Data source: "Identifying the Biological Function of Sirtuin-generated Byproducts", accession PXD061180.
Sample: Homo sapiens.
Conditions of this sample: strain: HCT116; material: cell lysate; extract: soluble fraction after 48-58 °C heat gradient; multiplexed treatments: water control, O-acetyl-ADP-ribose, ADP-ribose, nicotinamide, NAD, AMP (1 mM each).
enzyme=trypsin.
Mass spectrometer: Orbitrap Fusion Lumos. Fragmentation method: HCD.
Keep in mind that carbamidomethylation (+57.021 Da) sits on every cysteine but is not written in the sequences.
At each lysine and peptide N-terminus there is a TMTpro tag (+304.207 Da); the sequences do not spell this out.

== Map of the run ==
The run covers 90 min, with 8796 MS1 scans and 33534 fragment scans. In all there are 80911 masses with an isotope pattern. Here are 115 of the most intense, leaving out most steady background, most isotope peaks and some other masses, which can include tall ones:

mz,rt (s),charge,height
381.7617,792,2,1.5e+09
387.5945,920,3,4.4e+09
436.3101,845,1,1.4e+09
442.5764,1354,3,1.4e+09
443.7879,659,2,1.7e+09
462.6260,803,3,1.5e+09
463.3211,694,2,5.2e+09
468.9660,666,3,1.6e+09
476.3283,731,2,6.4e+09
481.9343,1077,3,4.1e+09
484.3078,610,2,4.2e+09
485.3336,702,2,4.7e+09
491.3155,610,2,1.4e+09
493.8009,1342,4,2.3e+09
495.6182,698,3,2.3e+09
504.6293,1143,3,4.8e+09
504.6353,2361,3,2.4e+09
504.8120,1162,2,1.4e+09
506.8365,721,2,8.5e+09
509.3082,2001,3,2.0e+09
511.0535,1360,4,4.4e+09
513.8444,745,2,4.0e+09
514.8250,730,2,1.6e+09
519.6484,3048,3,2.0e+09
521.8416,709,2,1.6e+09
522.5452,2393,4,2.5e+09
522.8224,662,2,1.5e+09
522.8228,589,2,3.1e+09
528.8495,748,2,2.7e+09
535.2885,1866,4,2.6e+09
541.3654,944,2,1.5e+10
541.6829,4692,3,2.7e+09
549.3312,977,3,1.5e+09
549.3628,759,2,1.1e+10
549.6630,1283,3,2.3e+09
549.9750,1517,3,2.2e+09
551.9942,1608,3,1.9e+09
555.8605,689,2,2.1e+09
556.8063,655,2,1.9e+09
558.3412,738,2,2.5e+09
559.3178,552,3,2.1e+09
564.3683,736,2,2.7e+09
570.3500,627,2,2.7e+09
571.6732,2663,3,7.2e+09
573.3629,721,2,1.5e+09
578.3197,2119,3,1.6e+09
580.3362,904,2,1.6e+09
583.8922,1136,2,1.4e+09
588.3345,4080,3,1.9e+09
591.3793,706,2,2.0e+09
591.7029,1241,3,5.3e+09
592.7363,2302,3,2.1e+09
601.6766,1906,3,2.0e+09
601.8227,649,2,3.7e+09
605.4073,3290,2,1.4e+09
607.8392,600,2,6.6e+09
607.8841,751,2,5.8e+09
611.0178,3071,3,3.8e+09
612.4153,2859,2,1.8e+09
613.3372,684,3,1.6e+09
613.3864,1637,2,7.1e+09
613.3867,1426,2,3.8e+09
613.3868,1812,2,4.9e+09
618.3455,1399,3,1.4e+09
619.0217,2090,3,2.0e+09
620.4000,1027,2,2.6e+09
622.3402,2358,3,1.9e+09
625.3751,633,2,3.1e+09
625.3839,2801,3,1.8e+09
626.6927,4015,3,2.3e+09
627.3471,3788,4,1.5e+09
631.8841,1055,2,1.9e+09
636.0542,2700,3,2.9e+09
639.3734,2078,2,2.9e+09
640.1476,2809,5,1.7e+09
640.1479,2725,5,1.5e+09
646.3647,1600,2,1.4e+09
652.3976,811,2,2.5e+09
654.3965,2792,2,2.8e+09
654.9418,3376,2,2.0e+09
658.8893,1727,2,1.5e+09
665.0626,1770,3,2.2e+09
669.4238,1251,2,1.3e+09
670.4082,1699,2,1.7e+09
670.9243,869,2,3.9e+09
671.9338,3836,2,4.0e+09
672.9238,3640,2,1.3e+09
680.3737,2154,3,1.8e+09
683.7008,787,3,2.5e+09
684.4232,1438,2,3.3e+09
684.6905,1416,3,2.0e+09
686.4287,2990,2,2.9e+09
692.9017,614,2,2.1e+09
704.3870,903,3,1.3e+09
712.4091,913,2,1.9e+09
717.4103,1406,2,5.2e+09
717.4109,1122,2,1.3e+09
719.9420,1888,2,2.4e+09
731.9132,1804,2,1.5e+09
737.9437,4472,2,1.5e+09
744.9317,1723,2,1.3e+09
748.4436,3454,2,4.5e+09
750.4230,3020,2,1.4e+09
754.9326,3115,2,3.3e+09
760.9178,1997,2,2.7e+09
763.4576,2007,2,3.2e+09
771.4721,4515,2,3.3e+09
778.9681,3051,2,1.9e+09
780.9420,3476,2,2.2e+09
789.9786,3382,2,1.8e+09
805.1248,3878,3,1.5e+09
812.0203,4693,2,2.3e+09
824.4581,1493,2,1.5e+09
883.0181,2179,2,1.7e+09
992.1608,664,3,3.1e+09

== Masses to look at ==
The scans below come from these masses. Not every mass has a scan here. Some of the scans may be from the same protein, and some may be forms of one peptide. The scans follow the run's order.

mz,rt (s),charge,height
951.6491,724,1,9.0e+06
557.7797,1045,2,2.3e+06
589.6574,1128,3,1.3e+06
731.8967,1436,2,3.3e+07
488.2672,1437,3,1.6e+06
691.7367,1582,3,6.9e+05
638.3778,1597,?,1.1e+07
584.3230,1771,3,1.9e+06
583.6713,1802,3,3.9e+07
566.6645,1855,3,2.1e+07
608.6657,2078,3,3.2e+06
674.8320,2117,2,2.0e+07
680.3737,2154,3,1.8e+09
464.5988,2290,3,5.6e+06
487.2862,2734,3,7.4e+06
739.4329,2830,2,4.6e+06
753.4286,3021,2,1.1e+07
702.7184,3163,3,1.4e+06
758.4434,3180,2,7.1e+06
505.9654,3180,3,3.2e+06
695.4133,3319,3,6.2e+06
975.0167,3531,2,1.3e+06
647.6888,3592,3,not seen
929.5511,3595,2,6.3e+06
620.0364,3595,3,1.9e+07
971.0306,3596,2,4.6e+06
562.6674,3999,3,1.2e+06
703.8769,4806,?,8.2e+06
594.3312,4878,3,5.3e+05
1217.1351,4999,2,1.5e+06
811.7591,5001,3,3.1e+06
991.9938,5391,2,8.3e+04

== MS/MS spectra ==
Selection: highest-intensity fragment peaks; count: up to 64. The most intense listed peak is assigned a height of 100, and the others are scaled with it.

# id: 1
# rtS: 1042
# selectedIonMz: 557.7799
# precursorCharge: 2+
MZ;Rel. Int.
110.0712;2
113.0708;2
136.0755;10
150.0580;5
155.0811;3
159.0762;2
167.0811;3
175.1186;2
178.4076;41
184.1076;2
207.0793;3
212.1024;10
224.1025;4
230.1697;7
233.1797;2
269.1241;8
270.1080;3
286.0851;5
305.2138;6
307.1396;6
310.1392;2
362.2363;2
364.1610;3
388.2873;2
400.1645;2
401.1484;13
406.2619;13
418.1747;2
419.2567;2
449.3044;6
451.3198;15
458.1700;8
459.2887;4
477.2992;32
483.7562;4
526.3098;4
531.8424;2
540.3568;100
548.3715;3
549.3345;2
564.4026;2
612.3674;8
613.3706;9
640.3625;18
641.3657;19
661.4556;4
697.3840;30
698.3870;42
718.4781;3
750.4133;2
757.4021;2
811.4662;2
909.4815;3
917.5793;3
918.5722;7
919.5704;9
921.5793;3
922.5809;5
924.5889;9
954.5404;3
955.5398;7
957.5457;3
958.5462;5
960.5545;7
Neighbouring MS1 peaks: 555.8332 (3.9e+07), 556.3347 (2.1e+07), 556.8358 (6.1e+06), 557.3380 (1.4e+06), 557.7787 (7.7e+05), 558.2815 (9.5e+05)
First choice: TAYGPNGM (0.99)
Interpreted peaks:
136.0755  imm Y
150.0580  y1
207.0793  y2
269.1241  int. GPN
305.2138  tag ion
400.1645  y4-H2O
401.1484  y4-NH3
406.2619  b1
418.1747  y4
449.3044  a2
458.1700  y5-NH3
459.2887  b2-H2O
477.2992  b2
612.3674  a3
640.3625  b3
697.3840  b4

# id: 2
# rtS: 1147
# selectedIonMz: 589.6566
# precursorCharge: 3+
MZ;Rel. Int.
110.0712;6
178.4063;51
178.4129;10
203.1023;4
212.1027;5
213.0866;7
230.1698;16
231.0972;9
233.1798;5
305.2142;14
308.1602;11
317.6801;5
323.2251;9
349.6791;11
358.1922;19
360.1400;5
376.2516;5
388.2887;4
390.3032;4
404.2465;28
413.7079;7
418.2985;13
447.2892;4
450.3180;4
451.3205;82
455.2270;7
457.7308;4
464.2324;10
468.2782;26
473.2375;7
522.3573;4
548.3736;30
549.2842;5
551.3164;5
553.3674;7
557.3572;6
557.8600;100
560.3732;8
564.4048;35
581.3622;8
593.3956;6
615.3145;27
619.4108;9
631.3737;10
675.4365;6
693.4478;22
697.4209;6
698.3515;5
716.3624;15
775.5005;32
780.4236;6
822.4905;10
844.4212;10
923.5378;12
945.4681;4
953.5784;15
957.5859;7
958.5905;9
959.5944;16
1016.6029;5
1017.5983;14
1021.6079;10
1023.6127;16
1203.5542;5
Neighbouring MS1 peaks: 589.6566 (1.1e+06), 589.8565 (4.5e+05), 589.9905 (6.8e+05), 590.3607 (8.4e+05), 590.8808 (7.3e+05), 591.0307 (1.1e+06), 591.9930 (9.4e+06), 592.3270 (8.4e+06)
First choice: YM(+15.99)TQTEELK (0.99)
Interpreted peaks:
305.2142  tag ion
360.1400  int. TEE
451.3205  y1
468.2782  b1
551.3164  b2-CH4SO
564.4048  y2
615.3145  b2
675.4365  y3-H2O
693.4478  y3
698.3515  b3-H2O
716.3624  b3
780.4236  b4-CH4SO
822.4905  y4
844.4212  b4
923.5378  y5
945.4681  b5
1203.5542  b7

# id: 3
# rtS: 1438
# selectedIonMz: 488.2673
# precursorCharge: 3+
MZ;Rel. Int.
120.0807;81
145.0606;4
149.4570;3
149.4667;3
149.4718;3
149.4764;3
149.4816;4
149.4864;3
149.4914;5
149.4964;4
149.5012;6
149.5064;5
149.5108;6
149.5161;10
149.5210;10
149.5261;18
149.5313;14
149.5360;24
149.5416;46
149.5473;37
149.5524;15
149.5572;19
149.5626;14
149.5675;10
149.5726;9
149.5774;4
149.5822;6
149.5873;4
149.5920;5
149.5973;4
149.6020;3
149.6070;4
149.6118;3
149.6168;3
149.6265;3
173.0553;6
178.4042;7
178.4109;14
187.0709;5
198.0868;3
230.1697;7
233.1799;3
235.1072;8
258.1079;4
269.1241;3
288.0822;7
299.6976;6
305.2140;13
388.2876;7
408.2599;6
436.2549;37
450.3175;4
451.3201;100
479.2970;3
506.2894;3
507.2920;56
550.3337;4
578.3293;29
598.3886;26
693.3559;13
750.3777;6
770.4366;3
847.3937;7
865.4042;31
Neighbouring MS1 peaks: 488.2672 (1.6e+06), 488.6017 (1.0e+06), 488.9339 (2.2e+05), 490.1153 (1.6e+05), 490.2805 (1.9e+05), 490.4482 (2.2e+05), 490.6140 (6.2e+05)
First choice: MAADGDFK (0.99)
Interpreted peaks:
120.0807  imm F
145.0606  int. DG-CO
173.0553  int. DG
187.0709  int. AD
258.1079  int. AAD
288.0822  int. DGD
299.6976  y2(2+)
305.2140  tag ion
408.2599  a1
436.2549  b1
451.3201  y1
479.2970  a2
507.2920  b2
550.3337  a3
578.3293  b3
598.3886  y2
693.3559  b4
750.3777  b5
770.4366  y4
847.3937  b6-H2O
865.4042  b6

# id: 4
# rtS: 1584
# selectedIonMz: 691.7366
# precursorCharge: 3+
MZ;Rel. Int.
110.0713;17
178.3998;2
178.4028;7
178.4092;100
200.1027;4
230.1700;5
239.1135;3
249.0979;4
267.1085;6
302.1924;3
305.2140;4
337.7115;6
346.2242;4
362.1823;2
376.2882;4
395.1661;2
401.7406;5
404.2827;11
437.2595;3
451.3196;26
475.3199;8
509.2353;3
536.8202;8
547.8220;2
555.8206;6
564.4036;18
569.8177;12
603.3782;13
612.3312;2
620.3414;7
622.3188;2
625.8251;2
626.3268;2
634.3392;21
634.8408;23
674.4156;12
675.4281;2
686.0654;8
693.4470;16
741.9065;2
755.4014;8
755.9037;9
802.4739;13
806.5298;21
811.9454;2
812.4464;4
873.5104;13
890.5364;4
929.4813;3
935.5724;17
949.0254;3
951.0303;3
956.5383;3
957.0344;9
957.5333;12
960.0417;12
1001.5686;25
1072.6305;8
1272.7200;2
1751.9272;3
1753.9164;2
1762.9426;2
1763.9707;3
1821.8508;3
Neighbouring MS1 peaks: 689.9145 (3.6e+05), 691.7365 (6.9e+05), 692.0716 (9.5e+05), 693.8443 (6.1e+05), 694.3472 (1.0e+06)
First choice: VAQAQAQHELEIK (0.99)
Interpreted peaks:
110.0713  imm H
200.1027  int. AQ
239.1135  int. HE-CO
249.0979  int. HE-H2O
267.1085  int. HE
305.2140  tag ion
376.2882  a1
395.1661  int. QHE
404.2827  b1
451.3196  y1
475.3199  b2
509.2353  int. HELE
536.8202  y6(2+)
564.4036  y2
569.8177  b8(2+)
603.3782  b3
625.8251  b9-NH3(2+)
626.3268  b9-NH3(2+) isotope
634.3392  b9(2+)
634.8408  b9(2+) isotope
674.4156  b4
686.0654  precursor-NH3(3+)
693.4470  y3
755.4014  b11(2+)
755.9037  b11(2+) isotope
802.4739  b5
806.5298  y4
811.9454  b12(2+)
873.5104  b6
935.5724  y5
1001.5686  b7
1072.6305  y6

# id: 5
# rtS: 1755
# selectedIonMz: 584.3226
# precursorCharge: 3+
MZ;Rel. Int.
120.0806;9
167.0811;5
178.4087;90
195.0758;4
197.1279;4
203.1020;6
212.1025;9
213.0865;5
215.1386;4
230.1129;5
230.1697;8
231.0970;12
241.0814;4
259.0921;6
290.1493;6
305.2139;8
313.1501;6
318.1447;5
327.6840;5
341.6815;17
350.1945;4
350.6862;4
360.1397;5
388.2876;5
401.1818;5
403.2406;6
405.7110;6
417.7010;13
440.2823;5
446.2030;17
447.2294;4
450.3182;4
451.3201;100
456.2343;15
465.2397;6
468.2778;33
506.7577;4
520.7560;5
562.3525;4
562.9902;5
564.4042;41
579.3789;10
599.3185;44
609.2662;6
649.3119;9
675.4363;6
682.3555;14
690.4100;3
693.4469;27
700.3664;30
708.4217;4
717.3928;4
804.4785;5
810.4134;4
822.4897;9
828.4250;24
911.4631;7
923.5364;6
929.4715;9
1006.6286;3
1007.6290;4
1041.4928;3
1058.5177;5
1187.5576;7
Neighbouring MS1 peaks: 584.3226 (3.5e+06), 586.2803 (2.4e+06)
Compared with scan 2, the neutral mass is about 16.00 Da lighter. Shared peaks include scan 2's b1, y1, y2, y3, y4 and y5. Shifted by that mass: scan 2's b2 to 599.3185, b3 to 700.3664, b4 to 828.4250, b5 to 929.4715, b7 to 1187.5576.
First choice: YMTQTEELK (0.99)
Interpreted peaks:
203.1020  int. TE-CO
212.1025  int. TQ-H2O
213.0865  int. TE-H2O
230.1129  int. TQ
231.0970  int. TE
241.0814  int. EE-H2O
259.0921  int. EE
305.2139  tag ion
360.1397  int. TEE
440.2823  a1
451.3201  y1
468.2778  b1
564.4042  y2
599.3185  b2
675.4363  y3-H2O
682.3555  b3-H2O
693.4469  y3
700.3664  b3
804.4785  y4-H2O
810.4134  b4-H2O
822.4897  y4
828.4250  b4
911.4631  b5-H2O
923.5364  y5
929.4715  b5
1041.4928  b6-NH3
1058.5177  b6
1187.5576  b7

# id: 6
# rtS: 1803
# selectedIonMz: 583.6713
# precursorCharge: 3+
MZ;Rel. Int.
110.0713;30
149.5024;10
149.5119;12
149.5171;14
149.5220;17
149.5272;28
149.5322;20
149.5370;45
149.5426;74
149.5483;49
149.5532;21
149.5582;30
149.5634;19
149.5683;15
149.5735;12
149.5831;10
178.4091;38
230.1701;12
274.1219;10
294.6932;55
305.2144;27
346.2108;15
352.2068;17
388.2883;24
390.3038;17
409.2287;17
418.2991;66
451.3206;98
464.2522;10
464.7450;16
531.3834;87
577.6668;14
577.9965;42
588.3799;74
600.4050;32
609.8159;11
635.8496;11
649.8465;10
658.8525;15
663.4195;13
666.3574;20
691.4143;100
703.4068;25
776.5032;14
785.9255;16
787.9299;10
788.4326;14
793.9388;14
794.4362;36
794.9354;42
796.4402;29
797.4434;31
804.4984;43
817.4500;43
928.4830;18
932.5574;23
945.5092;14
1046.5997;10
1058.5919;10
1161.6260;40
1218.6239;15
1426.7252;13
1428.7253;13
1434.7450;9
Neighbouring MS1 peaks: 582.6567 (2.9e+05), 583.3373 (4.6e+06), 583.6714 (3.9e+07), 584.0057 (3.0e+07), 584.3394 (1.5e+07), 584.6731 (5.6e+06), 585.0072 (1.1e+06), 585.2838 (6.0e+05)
First choice: IICLQNDHK (0.99)
Interpreted peaks:
110.0713  imm H
274.1219  int. IC
294.6932  y2(2+)
305.2144  tag ion
352.2068  y3(2+)
390.3038  a1
409.2287  y4(2+)
418.2991  b1
451.3206  y1
464.2522  y5-H2O(2+)
464.7450  y5-NH3(2+)
531.3834  b2
577.6668  precursor-H2O(3+)
577.9965  precursor-NH3(3+)
588.3799  y2
609.8159  y7(2+)
649.8465  b8(2+)
663.4195  a3
666.3574  y8(2+)
691.4143  b3
703.4068  y3
776.5032  a4
804.4984  b4
817.4500  y4
928.4830  y5-NH3
932.5574  b5
945.5092  y5
1046.5997  b6
1058.5919  y6
1161.6260  b7
1218.6239  y7

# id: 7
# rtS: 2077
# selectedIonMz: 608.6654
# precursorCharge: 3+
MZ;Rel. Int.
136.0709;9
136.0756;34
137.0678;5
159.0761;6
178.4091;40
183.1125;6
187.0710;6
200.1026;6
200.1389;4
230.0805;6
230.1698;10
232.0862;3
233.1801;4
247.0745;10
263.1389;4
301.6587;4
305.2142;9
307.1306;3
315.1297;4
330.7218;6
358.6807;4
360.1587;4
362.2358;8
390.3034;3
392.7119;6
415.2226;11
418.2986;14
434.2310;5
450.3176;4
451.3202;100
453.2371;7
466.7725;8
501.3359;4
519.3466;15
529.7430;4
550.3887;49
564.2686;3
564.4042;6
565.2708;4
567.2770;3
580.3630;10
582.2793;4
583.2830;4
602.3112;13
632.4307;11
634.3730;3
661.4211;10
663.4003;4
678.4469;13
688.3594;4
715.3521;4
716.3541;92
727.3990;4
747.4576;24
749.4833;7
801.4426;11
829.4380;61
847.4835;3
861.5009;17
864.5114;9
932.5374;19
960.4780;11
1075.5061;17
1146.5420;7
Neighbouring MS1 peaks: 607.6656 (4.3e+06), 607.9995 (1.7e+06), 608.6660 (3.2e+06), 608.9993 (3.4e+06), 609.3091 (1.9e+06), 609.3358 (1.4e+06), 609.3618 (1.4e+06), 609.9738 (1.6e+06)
First choice: GE(-18.01)ENLMDAQVK (0.45) / GEE(-18.01)NLMDAQVK (0.45)
The fragments leave the site open.
Interpreted peaks under the best match:
159.0761  int. DA-CO
187.0710  int. DA
200.1026  int. AQ
247.0745  int. MD
305.2142  tag ion
315.1297  int. DAQ
360.1587  int. LMD
362.2358  b1
451.3202  y1
550.3887  y2
602.3112  b3
661.4211  y3-NH3
678.4469  y3
688.3594  a4
716.3541  b4
749.4833  y4
801.4426  a5
829.4380  b5
847.4835  y5-NH3
864.5114  y5
960.4780  b6
1075.5061  b7
1146.5420  b8

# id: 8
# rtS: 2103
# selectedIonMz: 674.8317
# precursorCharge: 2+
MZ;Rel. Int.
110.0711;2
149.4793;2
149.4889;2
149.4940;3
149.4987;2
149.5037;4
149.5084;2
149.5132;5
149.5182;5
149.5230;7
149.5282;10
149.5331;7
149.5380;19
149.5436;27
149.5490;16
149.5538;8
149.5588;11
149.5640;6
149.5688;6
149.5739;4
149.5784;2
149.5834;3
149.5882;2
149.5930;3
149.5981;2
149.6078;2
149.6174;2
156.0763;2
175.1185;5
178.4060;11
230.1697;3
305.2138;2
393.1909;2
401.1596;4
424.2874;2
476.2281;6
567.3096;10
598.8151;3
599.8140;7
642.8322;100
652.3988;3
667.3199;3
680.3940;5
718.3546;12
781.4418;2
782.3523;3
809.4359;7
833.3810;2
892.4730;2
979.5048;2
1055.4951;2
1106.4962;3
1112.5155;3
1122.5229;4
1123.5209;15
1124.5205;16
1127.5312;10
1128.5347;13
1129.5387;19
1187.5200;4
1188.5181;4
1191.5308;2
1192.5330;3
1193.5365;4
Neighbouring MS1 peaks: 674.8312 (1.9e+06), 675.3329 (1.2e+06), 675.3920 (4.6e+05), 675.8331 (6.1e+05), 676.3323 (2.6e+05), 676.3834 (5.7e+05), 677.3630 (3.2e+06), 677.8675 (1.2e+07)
First choice: FDIEM(+15.99)SMR (0.85) / other (0.15)
Interpreted peaks:
175.1185  y1
305.2138  tag ion
393.1909  y3
424.2874  a1
476.2281  y4-CH4SO
567.3096  b2
642.8322  precursor-CH4SO(2+)
652.3988  a3
680.3940  b3
718.3546  y6-CH4SO
781.4418  a4
782.3523  y6
809.4359  b4
833.3810  y7-CH4SO
892.4730  b5-CH4SO
979.5048  b6-CH4SO

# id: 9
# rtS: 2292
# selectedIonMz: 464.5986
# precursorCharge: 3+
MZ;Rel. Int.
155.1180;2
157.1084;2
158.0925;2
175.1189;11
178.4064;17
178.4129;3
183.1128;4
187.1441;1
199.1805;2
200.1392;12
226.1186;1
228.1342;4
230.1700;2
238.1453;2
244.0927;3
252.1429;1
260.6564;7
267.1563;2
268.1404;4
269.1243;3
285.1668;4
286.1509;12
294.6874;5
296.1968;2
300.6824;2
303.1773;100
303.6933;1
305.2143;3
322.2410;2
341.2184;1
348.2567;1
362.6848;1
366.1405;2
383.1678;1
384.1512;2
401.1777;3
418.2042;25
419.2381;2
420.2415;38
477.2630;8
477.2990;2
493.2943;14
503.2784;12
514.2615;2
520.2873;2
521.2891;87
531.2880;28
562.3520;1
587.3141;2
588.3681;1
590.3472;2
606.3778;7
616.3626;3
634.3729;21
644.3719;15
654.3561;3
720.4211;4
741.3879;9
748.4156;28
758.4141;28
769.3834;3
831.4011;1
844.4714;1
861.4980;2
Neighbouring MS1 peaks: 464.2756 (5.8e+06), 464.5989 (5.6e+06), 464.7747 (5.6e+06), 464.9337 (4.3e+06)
First choice: DTINLLDQR (0.99)
Interpreted peaks:
157.1084  y1-H2O
158.0925  y1-NH3
175.1189  y1
200.1392  int. IN-CO
228.1342  int. IN
244.0927  int. DQ
285.1668  y2-H2O
286.1509  y2-NH3
303.1773  y2
305.2143  tag ion
341.2184  int. INL
401.1777  y3-NH3
418.2042  y3
420.2415  b1
493.2943  a2
503.2784  b2-H2O
514.2615  y4-NH3
521.2891  b2
531.2880  y4
606.3778  a3
616.3626  b3-H2O
634.3729  b3
644.3719  y5
720.4211  a4
741.3879  y6-NH3
748.4156  b4
758.4141  y6
844.4714  b5-NH3
861.4980  b5

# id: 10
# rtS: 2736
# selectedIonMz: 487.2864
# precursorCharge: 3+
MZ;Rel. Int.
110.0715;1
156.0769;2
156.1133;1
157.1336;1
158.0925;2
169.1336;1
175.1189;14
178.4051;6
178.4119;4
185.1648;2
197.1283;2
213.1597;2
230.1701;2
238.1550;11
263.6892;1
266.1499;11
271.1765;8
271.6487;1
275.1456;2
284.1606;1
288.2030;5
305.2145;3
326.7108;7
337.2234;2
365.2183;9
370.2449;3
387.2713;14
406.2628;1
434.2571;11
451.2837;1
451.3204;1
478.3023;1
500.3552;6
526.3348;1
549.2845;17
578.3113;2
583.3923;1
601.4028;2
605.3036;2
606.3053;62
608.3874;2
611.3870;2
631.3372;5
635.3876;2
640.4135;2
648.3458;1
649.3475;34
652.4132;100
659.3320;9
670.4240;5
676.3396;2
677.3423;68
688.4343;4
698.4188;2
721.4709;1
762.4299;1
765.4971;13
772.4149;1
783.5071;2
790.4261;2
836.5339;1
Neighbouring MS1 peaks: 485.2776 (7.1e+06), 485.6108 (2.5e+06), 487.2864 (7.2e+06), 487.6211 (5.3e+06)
First choice: EDGAIS(-18.01)TIVLR (0.70) / EDGAIST(-18.01)IVLR (0.15) / other (0.15)
The fragments leave the site open.
Interpreted peaks under the best match:
158.0925  y1-NH3
175.1189  y1
185.1648  int. IV-CO
213.1597  int. IV
266.1499  int. IS(-18.01)T-H2O
271.1765  y2-NH3
284.1606  int. IS(-18.01)T
288.2030  y2
305.2145  tag ion
326.7108  y6-H2O(2+)
370.2449  y3-NH3
387.2713  y3
406.2628  a1
434.2571  b1
500.3552  y4
549.2845  b2
578.3113  a3
583.3923  y5-H2O
601.4028  y5
606.3053  b3
649.3475  a4
652.4132  y6-H2O
659.3320  b4-H2O
670.4240  y6
677.3423  b4
762.4299  a5
765.4971  y7-H2O
772.4149  b5-H2O
783.5071  y7
790.4261  b5
836.5339  y8-H2O

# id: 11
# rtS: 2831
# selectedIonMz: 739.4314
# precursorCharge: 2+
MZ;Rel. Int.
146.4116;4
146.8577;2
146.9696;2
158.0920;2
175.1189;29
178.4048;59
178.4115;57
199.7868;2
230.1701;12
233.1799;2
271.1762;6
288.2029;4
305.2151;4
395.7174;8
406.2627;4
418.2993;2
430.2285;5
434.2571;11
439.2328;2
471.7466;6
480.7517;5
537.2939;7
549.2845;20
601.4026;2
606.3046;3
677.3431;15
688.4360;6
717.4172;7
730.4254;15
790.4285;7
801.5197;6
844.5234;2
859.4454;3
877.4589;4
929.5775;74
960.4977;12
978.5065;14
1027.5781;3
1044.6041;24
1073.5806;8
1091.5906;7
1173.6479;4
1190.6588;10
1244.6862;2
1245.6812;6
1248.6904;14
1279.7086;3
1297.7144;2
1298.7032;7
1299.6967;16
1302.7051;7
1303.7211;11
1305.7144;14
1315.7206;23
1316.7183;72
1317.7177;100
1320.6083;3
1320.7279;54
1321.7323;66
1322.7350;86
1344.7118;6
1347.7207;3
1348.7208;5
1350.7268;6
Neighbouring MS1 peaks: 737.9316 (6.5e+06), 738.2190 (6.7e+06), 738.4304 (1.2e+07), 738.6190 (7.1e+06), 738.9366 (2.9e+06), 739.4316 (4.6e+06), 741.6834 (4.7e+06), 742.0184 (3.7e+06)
First choice: EDGAISTIVLR (0.99)
Interpreted peaks:
158.0920  y1-NH3
175.1189  y1
271.1762  y2-NH3
288.2029  y2
305.2151  tag ion
406.2627  a1
434.2571  b1
549.2845  b2
601.4026  y5
606.3046  b3
677.3431  b4
688.4360  y6
730.4254  precursor-H2O(2+)
790.4285  b5
801.5197  y7
859.4454  b6-H2O
877.4589  b6
929.5775  y9
960.4977  b7-H2O
978.5065  b7
1027.5781  y10-NH3
1044.6041  y10
1073.5806  b8-H2O
1091.5906  b8
1190.6588  b9

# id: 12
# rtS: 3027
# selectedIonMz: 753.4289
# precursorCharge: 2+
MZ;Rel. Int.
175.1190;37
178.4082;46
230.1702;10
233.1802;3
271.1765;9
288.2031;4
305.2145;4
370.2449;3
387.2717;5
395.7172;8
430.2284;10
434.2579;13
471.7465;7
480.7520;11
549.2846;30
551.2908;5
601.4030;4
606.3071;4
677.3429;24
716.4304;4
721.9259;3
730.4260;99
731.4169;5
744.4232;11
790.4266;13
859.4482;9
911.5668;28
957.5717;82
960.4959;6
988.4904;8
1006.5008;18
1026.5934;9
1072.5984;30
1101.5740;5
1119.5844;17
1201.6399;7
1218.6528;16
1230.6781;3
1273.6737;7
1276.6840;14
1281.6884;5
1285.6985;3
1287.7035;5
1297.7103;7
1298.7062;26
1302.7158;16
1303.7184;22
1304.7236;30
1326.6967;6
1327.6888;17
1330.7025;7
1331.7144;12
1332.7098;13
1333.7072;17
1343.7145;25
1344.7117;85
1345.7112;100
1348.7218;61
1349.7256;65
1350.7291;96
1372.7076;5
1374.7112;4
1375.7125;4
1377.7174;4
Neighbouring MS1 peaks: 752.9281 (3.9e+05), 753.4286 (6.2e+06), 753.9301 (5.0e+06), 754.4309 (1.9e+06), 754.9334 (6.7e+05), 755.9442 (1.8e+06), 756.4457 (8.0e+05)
Against scan 11, this peptide measures about 27.99 Da heavier. Recurring here: scan 11's b1, b2, b3, b4, b5, y1, y2 and y5. Moved by the same mass: that scan's b7 to 1006.5008, b8 to 1119.5844, b9 to 1218.6528, y6 to 716.4304, y9 to 957.5717.
First choice: EDGAIS(+27.99)TIVLR (0.60) / EDGAIST(+27.99)IVLR (0.30)
The fragments leave the site open.
Interpreted peaks under the best match:
175.1190  y1
271.1765  y2-NH3
288.2031  y2
305.2145  tag ion
370.2449  y3-NH3
387.2717  y3
434.2579  b1
549.2846  b2
601.4030  y5
606.3071  b3
677.3429  b4
716.4304  y6
744.4232  precursor-H2O(2+)
790.4266  b5
957.5717  y9
988.4904  b7-H2O
1006.5008  b7
1072.5984  y10
1101.5740  b8-H2O
1119.5844  b8
1218.6528  b9

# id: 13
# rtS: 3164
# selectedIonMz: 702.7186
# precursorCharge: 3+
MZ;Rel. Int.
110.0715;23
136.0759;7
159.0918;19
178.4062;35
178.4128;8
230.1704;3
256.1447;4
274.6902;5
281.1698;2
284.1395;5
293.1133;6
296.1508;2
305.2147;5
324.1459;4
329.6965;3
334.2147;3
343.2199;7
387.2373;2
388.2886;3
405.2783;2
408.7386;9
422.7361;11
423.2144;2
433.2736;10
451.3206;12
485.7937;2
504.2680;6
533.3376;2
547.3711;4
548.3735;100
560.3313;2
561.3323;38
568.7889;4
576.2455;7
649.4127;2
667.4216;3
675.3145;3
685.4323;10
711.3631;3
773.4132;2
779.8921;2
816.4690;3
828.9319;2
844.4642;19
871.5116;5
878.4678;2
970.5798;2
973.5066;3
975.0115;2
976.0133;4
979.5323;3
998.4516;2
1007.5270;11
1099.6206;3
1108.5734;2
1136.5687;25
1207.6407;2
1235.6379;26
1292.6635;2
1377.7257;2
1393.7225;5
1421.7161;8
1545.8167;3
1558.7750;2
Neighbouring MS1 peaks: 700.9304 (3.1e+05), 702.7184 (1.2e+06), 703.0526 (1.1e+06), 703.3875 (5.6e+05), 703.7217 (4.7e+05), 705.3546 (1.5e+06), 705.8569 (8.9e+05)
First choice: QQPWYEVWHPK (0.99)
Interpreted peaks:
110.0715  imm H
136.0759  imm Y
159.0918  imm W
256.1447  int. PW-CO
274.6902  y2(2+)
284.1395  int. PW
293.1133  int. YE
296.1508  int. WH-CO
305.2147  tag ion
324.1459  int. WH
343.2199  y3(2+)
405.2783  a1
423.2144  int. VWH
433.2736  b1
451.3206  y1
485.7937  y5(2+)
533.3376  a2
548.3735  y2
561.3323  b2
576.2455  int. PWYE
667.4216  y3-H2O
675.3145  int. PWYEV
685.4323  y3
773.4132  y9(2+)
779.8921  b9(2+)
816.4690  a4
828.9319  y10-NH3(2+)
844.4642  b4
871.5116  y4
970.5798  y5
979.5323  a5
1007.5270  b5
1099.6206  y6
1108.5734  a6
1136.5687  b6
1207.6407  a7
1235.6379  b7
1393.7225  a8
1421.7161  b8
1545.8167  y9
1558.7750  b9

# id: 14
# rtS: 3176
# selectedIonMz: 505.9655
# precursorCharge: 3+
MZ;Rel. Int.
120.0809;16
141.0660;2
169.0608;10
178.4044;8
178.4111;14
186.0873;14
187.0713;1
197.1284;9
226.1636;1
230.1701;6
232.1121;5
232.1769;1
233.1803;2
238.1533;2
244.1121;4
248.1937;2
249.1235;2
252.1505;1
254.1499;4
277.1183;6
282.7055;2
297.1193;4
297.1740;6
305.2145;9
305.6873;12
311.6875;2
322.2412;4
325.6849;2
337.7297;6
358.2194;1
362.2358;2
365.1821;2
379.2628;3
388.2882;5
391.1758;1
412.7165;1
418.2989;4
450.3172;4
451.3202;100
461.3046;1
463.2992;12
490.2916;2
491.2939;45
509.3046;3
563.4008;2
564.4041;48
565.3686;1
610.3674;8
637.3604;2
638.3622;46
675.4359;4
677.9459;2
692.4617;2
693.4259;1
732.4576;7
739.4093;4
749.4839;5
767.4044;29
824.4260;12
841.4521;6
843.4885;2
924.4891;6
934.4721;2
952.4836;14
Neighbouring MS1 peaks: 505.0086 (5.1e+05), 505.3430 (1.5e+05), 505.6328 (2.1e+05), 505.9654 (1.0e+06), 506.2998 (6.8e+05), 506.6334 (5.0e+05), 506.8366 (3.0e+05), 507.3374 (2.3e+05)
First choice: WFEGQLK (0.99)
Interpreted peaks:
120.0809  imm F
169.0608  int. EG-H2O
186.0873  int. GQ
187.0713  int. EG
226.1636  y1(2+)
249.1235  int. FE-CO
277.1183  int. FE
282.7055  y2(2+)
305.2145  tag ion
451.3202  y1
463.2992  a1
491.2939  b1
564.4041  y2
610.3674  a2
638.3622  b2
675.4359  y3-NH3
692.4617  y3
732.4576  y4-NH3
739.4093  a3
749.4839  y4
767.4044  b3
824.4260  b4
924.4891  a5
934.4721  b5-H2O
952.4836  b5

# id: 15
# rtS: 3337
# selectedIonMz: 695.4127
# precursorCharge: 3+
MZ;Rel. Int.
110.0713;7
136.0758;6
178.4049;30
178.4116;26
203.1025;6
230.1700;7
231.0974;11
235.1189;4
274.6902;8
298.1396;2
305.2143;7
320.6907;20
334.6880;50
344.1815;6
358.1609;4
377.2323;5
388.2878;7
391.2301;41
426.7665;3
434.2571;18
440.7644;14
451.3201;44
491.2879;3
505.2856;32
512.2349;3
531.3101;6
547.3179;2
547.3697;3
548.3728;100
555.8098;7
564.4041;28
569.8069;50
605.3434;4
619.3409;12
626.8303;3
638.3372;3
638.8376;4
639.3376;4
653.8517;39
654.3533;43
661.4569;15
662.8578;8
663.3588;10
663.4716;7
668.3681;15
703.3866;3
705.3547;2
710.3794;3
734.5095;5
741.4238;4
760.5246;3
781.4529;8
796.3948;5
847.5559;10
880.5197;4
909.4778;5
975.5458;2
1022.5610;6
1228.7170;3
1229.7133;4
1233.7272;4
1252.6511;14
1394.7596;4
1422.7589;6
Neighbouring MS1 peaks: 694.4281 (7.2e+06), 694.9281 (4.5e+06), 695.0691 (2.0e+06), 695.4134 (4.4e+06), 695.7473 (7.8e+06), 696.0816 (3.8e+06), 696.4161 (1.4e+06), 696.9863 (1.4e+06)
First choice: EPHLVEEVSVLPK (0.99)
Interpreted peaks:
110.0713  imm H
235.1189  int. PH
274.6902  y2(2+)
305.2143  tag ion
334.6880  b3(2+)
358.1609  int. VEE
391.2301  b4(2+)
434.2571  b1
440.7644  b5(2+)
451.3201  y1
505.2856  b6(2+)
531.3101  b2
548.3728  y2
569.8069  b7(2+)
619.3409  b8(2+)
653.8517  b9-H2O(2+)
654.3533  b9-H2O(2+) isotope
661.4569  y3
662.8578  b9(2+)
663.3588  b9(2+) isotope
668.3681  b3
703.3866  b10-H2O(2+)
705.3547  int. PHLVEE
760.5246  y4
781.4529  b4
847.5559  y5
880.5197  b5

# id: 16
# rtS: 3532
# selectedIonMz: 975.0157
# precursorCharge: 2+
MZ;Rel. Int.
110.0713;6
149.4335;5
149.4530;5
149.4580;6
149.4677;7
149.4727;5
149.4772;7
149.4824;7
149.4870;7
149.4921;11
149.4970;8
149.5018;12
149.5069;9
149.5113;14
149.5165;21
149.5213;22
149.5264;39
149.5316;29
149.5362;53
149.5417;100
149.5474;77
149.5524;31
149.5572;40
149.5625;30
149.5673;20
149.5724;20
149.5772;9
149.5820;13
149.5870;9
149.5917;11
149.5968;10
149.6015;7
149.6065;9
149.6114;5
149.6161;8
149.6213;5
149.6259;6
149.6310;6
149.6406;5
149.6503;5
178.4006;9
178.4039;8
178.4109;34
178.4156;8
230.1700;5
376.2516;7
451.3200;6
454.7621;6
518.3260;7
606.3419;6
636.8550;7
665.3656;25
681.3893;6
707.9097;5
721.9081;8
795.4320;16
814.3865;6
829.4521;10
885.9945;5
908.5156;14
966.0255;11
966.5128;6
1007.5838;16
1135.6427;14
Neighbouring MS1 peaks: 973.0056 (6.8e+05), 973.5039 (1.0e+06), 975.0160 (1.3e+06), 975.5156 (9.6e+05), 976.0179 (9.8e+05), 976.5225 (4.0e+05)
First choice: AAAYNLVQHGITNLC (0.99)
Interpreted peaks:
110.0713  imm H
376.2516  b1
518.3260  b3
636.8550  b9(2+)
665.3656  b10(2+)
681.3893  b4
721.9081  b11(2+)
795.4320  b5
814.3865  y7
829.4521  b13(2+)
885.9945  b14(2+)
908.5156  b6
1007.5838  b7
1135.6427  b8

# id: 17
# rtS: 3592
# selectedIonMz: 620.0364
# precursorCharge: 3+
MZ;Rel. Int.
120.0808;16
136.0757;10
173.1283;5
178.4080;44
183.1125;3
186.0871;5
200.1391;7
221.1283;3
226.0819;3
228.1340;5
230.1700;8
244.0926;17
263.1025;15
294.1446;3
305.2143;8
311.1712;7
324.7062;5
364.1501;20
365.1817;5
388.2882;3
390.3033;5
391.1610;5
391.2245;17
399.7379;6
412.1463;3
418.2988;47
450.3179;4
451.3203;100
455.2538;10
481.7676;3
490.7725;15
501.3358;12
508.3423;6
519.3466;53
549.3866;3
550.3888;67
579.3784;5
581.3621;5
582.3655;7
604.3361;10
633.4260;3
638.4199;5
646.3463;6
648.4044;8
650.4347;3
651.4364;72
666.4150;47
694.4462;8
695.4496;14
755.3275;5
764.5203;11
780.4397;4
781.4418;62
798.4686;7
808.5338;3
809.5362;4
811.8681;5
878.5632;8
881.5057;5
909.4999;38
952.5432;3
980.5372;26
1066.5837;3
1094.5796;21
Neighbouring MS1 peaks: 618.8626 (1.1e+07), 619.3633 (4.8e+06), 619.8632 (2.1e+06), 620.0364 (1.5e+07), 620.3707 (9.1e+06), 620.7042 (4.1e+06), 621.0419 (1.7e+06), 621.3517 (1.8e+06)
First choice: ITFDQANLTVK (0.99)
Interpreted peaks:
120.0808  imm F
186.0871  int. AN
200.1391  int. NL-CO
228.1340  int. NL
244.0926  int. DQ
263.1025  int. FD
305.2143  tag ion
364.1501  int. TFD
390.3033  a1
391.1610  int. FDQ
418.2988  b1
451.3203  y1
501.3358  b2-H2O
519.3466  b2
550.3888  y2
633.4260  y3-H2O
638.4199  a3
648.4044  b3-H2O
651.4364  y3
666.4150  b3
764.5203  y4
781.4418  b4
878.5632  y5
881.5057  a5
909.4999  b5
952.5432  a6
980.5372  b6
1066.5837  a7
1094.5796  b7

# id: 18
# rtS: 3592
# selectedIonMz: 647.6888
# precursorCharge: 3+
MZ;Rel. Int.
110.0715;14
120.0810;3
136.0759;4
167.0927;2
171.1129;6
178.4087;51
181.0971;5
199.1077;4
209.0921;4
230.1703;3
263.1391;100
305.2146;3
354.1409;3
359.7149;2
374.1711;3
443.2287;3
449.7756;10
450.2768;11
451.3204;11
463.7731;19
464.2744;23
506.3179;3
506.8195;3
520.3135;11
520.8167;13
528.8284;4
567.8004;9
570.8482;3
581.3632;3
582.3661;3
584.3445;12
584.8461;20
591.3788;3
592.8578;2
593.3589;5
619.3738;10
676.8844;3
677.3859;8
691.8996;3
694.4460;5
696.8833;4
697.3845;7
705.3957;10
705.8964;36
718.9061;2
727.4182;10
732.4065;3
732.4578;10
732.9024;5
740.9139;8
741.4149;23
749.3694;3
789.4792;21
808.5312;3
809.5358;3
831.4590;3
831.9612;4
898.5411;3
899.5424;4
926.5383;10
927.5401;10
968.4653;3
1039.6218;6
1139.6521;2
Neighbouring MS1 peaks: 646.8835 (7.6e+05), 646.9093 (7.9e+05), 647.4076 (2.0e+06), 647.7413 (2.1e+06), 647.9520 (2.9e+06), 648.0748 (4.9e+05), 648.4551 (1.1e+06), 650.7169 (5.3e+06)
First choice: TNVLGHLQQGGAPTPF (0.99)
Interpreted peaks:
110.0715  imm H
120.0810  imm F
171.1129  int. LG
181.0971  int. PT-H2O
199.1077  int. PT
263.1391  y2
305.2146  tag ion
443.2287  y4-H2O
463.7731  b6(2+)
584.3445  b8(2+)
591.3788  a3
619.3738  b3
676.8844  b10(2+)
696.8833  b11-NH3(2+)
705.3957  b11(2+)
732.4065  b12-NH3(2+)
732.4578  b4
732.9024  b12-NH3(2+) isotope
740.9139  b12(2+)
789.4792  b5
898.5411  a6
926.5383  b6
927.5401  b6 isotope
1039.6218  b7

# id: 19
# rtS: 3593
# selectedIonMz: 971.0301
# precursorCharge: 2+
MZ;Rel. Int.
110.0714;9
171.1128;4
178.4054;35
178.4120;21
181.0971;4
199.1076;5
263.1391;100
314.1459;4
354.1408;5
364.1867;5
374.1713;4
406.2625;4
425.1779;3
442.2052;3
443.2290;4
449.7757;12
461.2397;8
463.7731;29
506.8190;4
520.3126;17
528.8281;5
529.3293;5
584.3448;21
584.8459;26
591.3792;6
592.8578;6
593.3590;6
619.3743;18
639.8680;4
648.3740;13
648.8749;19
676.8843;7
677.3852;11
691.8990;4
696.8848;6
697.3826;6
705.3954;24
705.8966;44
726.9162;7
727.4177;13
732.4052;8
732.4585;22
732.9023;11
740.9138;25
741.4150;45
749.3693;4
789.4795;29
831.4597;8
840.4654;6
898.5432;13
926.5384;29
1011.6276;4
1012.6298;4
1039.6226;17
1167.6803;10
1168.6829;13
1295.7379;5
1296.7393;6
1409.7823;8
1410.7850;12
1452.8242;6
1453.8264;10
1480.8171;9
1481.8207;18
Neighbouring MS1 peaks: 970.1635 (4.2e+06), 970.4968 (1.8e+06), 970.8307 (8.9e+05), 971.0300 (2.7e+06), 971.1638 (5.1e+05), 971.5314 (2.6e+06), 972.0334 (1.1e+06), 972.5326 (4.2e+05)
The same neutral mass as scan 18, at another charge and at about the same time. The peaks in common include scan 18's b5, b6, b7, b8(2+), b10(2+), b11(2+), b12(2+) and y2.
First choice: TNVLGHLQQGGAPTPF (0.99)
Interpreted peaks:
110.0714  imm H
171.1128  int. LG
181.0971  int. PT-H2O
199.1076  int. PT
263.1391  y2
314.1459  int. QQG
364.1867  y3
406.2625  b1
443.2290  y4-H2O
461.2397  y4
584.3448  b8(2+)
584.8459  b8(2+) isotope
591.3792  a3
619.3743  b3
648.3740  b9(2+)
648.8749  b9(2+) isotope
676.8843  b10(2+)
696.8848  b11-NH3(2+)
697.3826  b11-NH3(2+) isotope
705.3954  b11(2+)
732.4052  b12-NH3(2+)
732.4585  b4
732.9023  b12-NH3(2+) isotope
740.9138  b12(2+)
789.4795  b5
898.5432  a6
926.5384  b6
1011.6276  a7
1012.6298  a7 isotope
1039.6226  b7
1167.6803  b8
1168.6829  b8 isotope
1295.7379  b9
1296.7393  b9 isotope
1409.7823  b11
1410.7850  b11 isotope
1452.8242  a12
1453.8264  a12 isotope
1480.8171  b12

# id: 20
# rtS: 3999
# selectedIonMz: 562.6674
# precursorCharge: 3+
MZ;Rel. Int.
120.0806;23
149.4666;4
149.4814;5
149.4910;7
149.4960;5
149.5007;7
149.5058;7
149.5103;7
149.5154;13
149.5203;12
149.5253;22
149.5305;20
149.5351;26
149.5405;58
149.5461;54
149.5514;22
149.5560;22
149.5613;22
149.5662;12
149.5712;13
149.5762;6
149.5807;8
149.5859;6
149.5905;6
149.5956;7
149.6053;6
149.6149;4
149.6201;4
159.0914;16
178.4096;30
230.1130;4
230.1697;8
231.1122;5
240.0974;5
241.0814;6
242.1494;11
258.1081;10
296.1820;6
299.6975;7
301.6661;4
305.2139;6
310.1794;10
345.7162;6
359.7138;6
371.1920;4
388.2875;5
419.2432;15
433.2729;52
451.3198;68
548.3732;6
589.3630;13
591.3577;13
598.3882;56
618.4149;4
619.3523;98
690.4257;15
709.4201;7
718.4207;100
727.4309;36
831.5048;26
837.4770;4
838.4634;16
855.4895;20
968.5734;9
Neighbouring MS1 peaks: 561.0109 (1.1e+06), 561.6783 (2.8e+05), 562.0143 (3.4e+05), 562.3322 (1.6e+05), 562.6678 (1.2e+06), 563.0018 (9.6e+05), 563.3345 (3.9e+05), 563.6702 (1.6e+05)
First choice: QWVIQEFK (0.99)
Interpreted peaks:
120.0806  imm F
159.0914  imm W
230.1130  int. QE-CO
240.0974  int. QE-H2O
242.1494  int. IQ
258.1081  int. QE
299.6975  y2(2+)
305.2139  tag ion
371.1920  int. IQE
419.2432  y4-H2O(2+)
433.2729  b1
451.3198  y1
591.3577  a2
598.3882  y2
619.3523  b2
690.4257  a3
709.4201  y3-H2O
718.4207  b3
727.4309  y3
831.5048  b4
837.4770  y4-H2O
838.4634  y4-NH3
855.4895  y4
968.5734  y5

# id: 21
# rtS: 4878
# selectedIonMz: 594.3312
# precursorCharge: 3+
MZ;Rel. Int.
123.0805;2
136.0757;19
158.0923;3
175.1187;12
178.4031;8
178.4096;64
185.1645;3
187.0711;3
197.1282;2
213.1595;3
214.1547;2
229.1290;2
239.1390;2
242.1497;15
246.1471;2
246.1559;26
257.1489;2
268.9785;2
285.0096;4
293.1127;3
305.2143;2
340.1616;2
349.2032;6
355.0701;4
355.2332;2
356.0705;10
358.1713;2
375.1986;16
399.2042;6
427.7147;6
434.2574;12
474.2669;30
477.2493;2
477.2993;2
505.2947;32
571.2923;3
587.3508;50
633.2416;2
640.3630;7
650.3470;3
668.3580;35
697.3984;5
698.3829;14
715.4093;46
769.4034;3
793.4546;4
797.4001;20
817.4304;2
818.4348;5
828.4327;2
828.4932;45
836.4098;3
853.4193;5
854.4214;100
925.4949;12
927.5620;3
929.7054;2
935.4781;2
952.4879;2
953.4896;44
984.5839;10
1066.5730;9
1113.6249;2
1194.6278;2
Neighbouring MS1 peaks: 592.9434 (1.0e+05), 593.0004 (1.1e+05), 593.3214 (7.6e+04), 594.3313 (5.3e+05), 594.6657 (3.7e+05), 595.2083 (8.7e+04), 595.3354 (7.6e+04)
First choice: EAYEGVLQLVEAR (0.99)
Interpreted peaks:
136.0757  imm Y
158.0923  y1-NH3
175.1187  y1
185.1645  int. VL-CO
187.0711  int. EG
213.1595  int. VL
214.1547  int. LQ-CO
229.1290  y2-NH3
242.1497  int. LQ
246.1559  y2
293.1127  int. YE
305.2143  tag ion
349.2032  y6-H2O(2+)
355.2332  int. LQL
358.1713  y3-NH3
375.1986  y3
434.2574  b1
474.2669  y4
477.2993  a2
505.2947  b2
587.3508  y5
640.3630  a3
650.3470  b3-H2O
668.3580  b3
697.3984  y6-H2O
698.3829  y6-NH3
715.4093  y6
769.4034  a4
797.4001  b4
828.4932  y7
836.4098  b5-H2O
854.4214  b5
925.4949  a6
927.5620  y8
935.4781  b6-H2O
953.4896  b6
984.5839  y9
1066.5730  b7
1113.6249  y10
1194.6278  b8

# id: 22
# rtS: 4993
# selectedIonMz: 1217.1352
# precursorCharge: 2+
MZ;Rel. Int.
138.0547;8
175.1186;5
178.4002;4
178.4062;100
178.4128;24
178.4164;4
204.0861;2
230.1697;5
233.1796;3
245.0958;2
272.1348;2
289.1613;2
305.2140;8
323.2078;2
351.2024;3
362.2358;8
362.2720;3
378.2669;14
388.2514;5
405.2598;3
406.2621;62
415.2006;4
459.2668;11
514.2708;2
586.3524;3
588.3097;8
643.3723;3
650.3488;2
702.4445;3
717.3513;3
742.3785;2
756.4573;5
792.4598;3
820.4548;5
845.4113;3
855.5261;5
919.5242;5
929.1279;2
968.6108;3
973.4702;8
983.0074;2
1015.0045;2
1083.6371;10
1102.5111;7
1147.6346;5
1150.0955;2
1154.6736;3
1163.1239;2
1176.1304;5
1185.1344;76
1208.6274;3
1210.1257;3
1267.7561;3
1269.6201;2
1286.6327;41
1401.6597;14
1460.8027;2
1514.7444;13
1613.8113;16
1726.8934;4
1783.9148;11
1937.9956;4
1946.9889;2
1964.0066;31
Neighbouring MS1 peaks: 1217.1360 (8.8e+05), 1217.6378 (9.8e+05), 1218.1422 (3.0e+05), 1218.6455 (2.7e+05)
First choice: TPM(+15.99)GIVLDALEQQEEGINR (0.99)
Interpreted peaks:
175.1186  y1
245.0958  int. PM(+15.99)
272.1348  y2-NH3
289.1613  y2
305.2140  tag ion
378.2669  a1
406.2621  b1
415.2006  int. PM(+15.99)GI
459.2668  y4
514.2708  int. PM(+15.99)GIV
586.3524  b3-CH4SO
588.3097  y5
643.3723  b4-CH4SO
650.3488  b3
717.3513  y6
756.4573  b5-CH4SO
792.4598  a5
820.4548  b5
845.4113  y7
855.5261  b6-CH4SO
919.5242  b6
968.6108  b7-CH4SO
973.4702  y8
1083.6371  b8-CH4SO
1102.5111  y9
1147.6346  b8
1154.6736  b9-CH4SO
1185.1344  precursor-CH4SO(2+)
1208.6274  precursor-NH3(2+)
1267.7561  b10-CH4SO
1286.6327  y11
1401.6597  y12
1460.8027  b11
1514.7444  y13
1613.8113  y14
1726.8934  y15
1783.9148  y16
1964.0066  y18-CH4SO

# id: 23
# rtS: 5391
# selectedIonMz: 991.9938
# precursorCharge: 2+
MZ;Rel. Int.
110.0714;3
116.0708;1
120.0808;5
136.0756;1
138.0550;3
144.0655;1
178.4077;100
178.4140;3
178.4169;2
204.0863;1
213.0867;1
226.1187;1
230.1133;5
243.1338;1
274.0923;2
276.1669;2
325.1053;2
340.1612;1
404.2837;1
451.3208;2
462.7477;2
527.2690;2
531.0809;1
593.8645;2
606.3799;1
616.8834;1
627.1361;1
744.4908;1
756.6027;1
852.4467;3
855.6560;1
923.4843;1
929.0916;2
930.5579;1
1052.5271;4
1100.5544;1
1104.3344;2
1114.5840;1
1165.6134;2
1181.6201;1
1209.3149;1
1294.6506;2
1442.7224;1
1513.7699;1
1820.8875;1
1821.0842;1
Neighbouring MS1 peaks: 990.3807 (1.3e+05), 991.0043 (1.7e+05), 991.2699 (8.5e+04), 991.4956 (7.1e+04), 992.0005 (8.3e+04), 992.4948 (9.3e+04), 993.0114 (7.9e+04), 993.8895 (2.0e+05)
First choice: no peptide assigned

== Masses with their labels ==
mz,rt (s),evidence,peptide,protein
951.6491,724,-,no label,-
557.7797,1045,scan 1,TAYGPNGM,CCT8
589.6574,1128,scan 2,YM(+15.99)TQTEELK,NLN
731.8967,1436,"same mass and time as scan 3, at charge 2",MAADGDFK,LGALS1
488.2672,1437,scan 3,MAADGDFK,LGALS1
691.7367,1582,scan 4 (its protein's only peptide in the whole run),VAQAQAQHELEIK,CEP131 (rests on one peptide)
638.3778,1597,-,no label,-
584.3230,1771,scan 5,YMTQTEELK,NLN
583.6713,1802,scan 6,IICLQNDHK,PSMD9
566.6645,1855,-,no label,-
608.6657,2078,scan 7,GE(-18.01)ENLMDAQVK (site uncertain),CCT8
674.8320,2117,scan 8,FDIEM(+15.99)SMR,NLN
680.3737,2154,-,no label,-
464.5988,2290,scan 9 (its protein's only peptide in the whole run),DTINLLDQR,GOLM1 (rests on one peptide)
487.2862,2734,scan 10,EDGAIS(-18.01)TIVLR (site uncertain),CCT8
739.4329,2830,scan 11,EDGAISTIVLR,CCT8
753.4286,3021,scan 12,EDGAIS(+27.99)TIVLR (site uncertain),CCT8
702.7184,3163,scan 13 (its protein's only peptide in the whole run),QQPWYEVWHPK,ATP13A3 (rests on one peptide)
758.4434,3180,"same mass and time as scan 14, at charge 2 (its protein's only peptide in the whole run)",WFEGQLK,KLHDC4 (rests on one peptide)
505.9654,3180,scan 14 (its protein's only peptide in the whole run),WFEGQLK,KLHDC4 (rests on one peptide)
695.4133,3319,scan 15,EPHLVEEVSVLPK,PDZD8
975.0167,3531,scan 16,AAAYNLVQHGITNLC,PFKL
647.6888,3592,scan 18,TNVLGHLQQGGAPTPF,PFKL
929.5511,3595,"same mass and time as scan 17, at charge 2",ITFDQANLTVK,LGALS1
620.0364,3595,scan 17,ITFDQANLTVK,LGALS1
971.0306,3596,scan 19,TNVLGHLQQGGAPTPF,PFKL
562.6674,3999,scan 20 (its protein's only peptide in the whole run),QWVIQEFK,FNTA (rests on one peptide)
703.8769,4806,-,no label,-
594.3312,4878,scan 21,EAYEGVLQLVEAR,PFKL
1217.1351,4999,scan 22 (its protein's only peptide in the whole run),TPM(+15.99)GIVLDALEQQEEGINR,ARL6IP5 (rests on one peptide)
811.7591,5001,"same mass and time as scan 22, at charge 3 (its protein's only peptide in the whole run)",TPM(+15.99)GIVLDALEQQEEGINR,ARL6IP5 (rests on one peptide)
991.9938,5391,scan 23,no label,-

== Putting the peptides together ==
- Scans 1, 7, 10, 11 and 12: 3 peptides of T-complex protein 1 subunit theta (CCT8, P50990). These scans cover residues 45-52, 271-281 and 368-378 of its 548 residues.
- Scans 2, 5 and 8: 2 peptides of Neurolysin, mitochondrial (NLN, Q9BYT8). These scans cover residues 132-139 and 364-372 of its 704 residues.
- Scans 3 and 17: 2 peptides of Galectin-1 (LGALS1, P09382). These scans cover residues 90-100 and 121-128 of its 135 residues.
- Scans 16, 18, 19 and 21: 3 peptides of ATP-dependent 6-phosphofructokinase, liver type (PFKL, P17858). These scans cover residues 100-114, 499-511 and 655-670 of its 780 residues.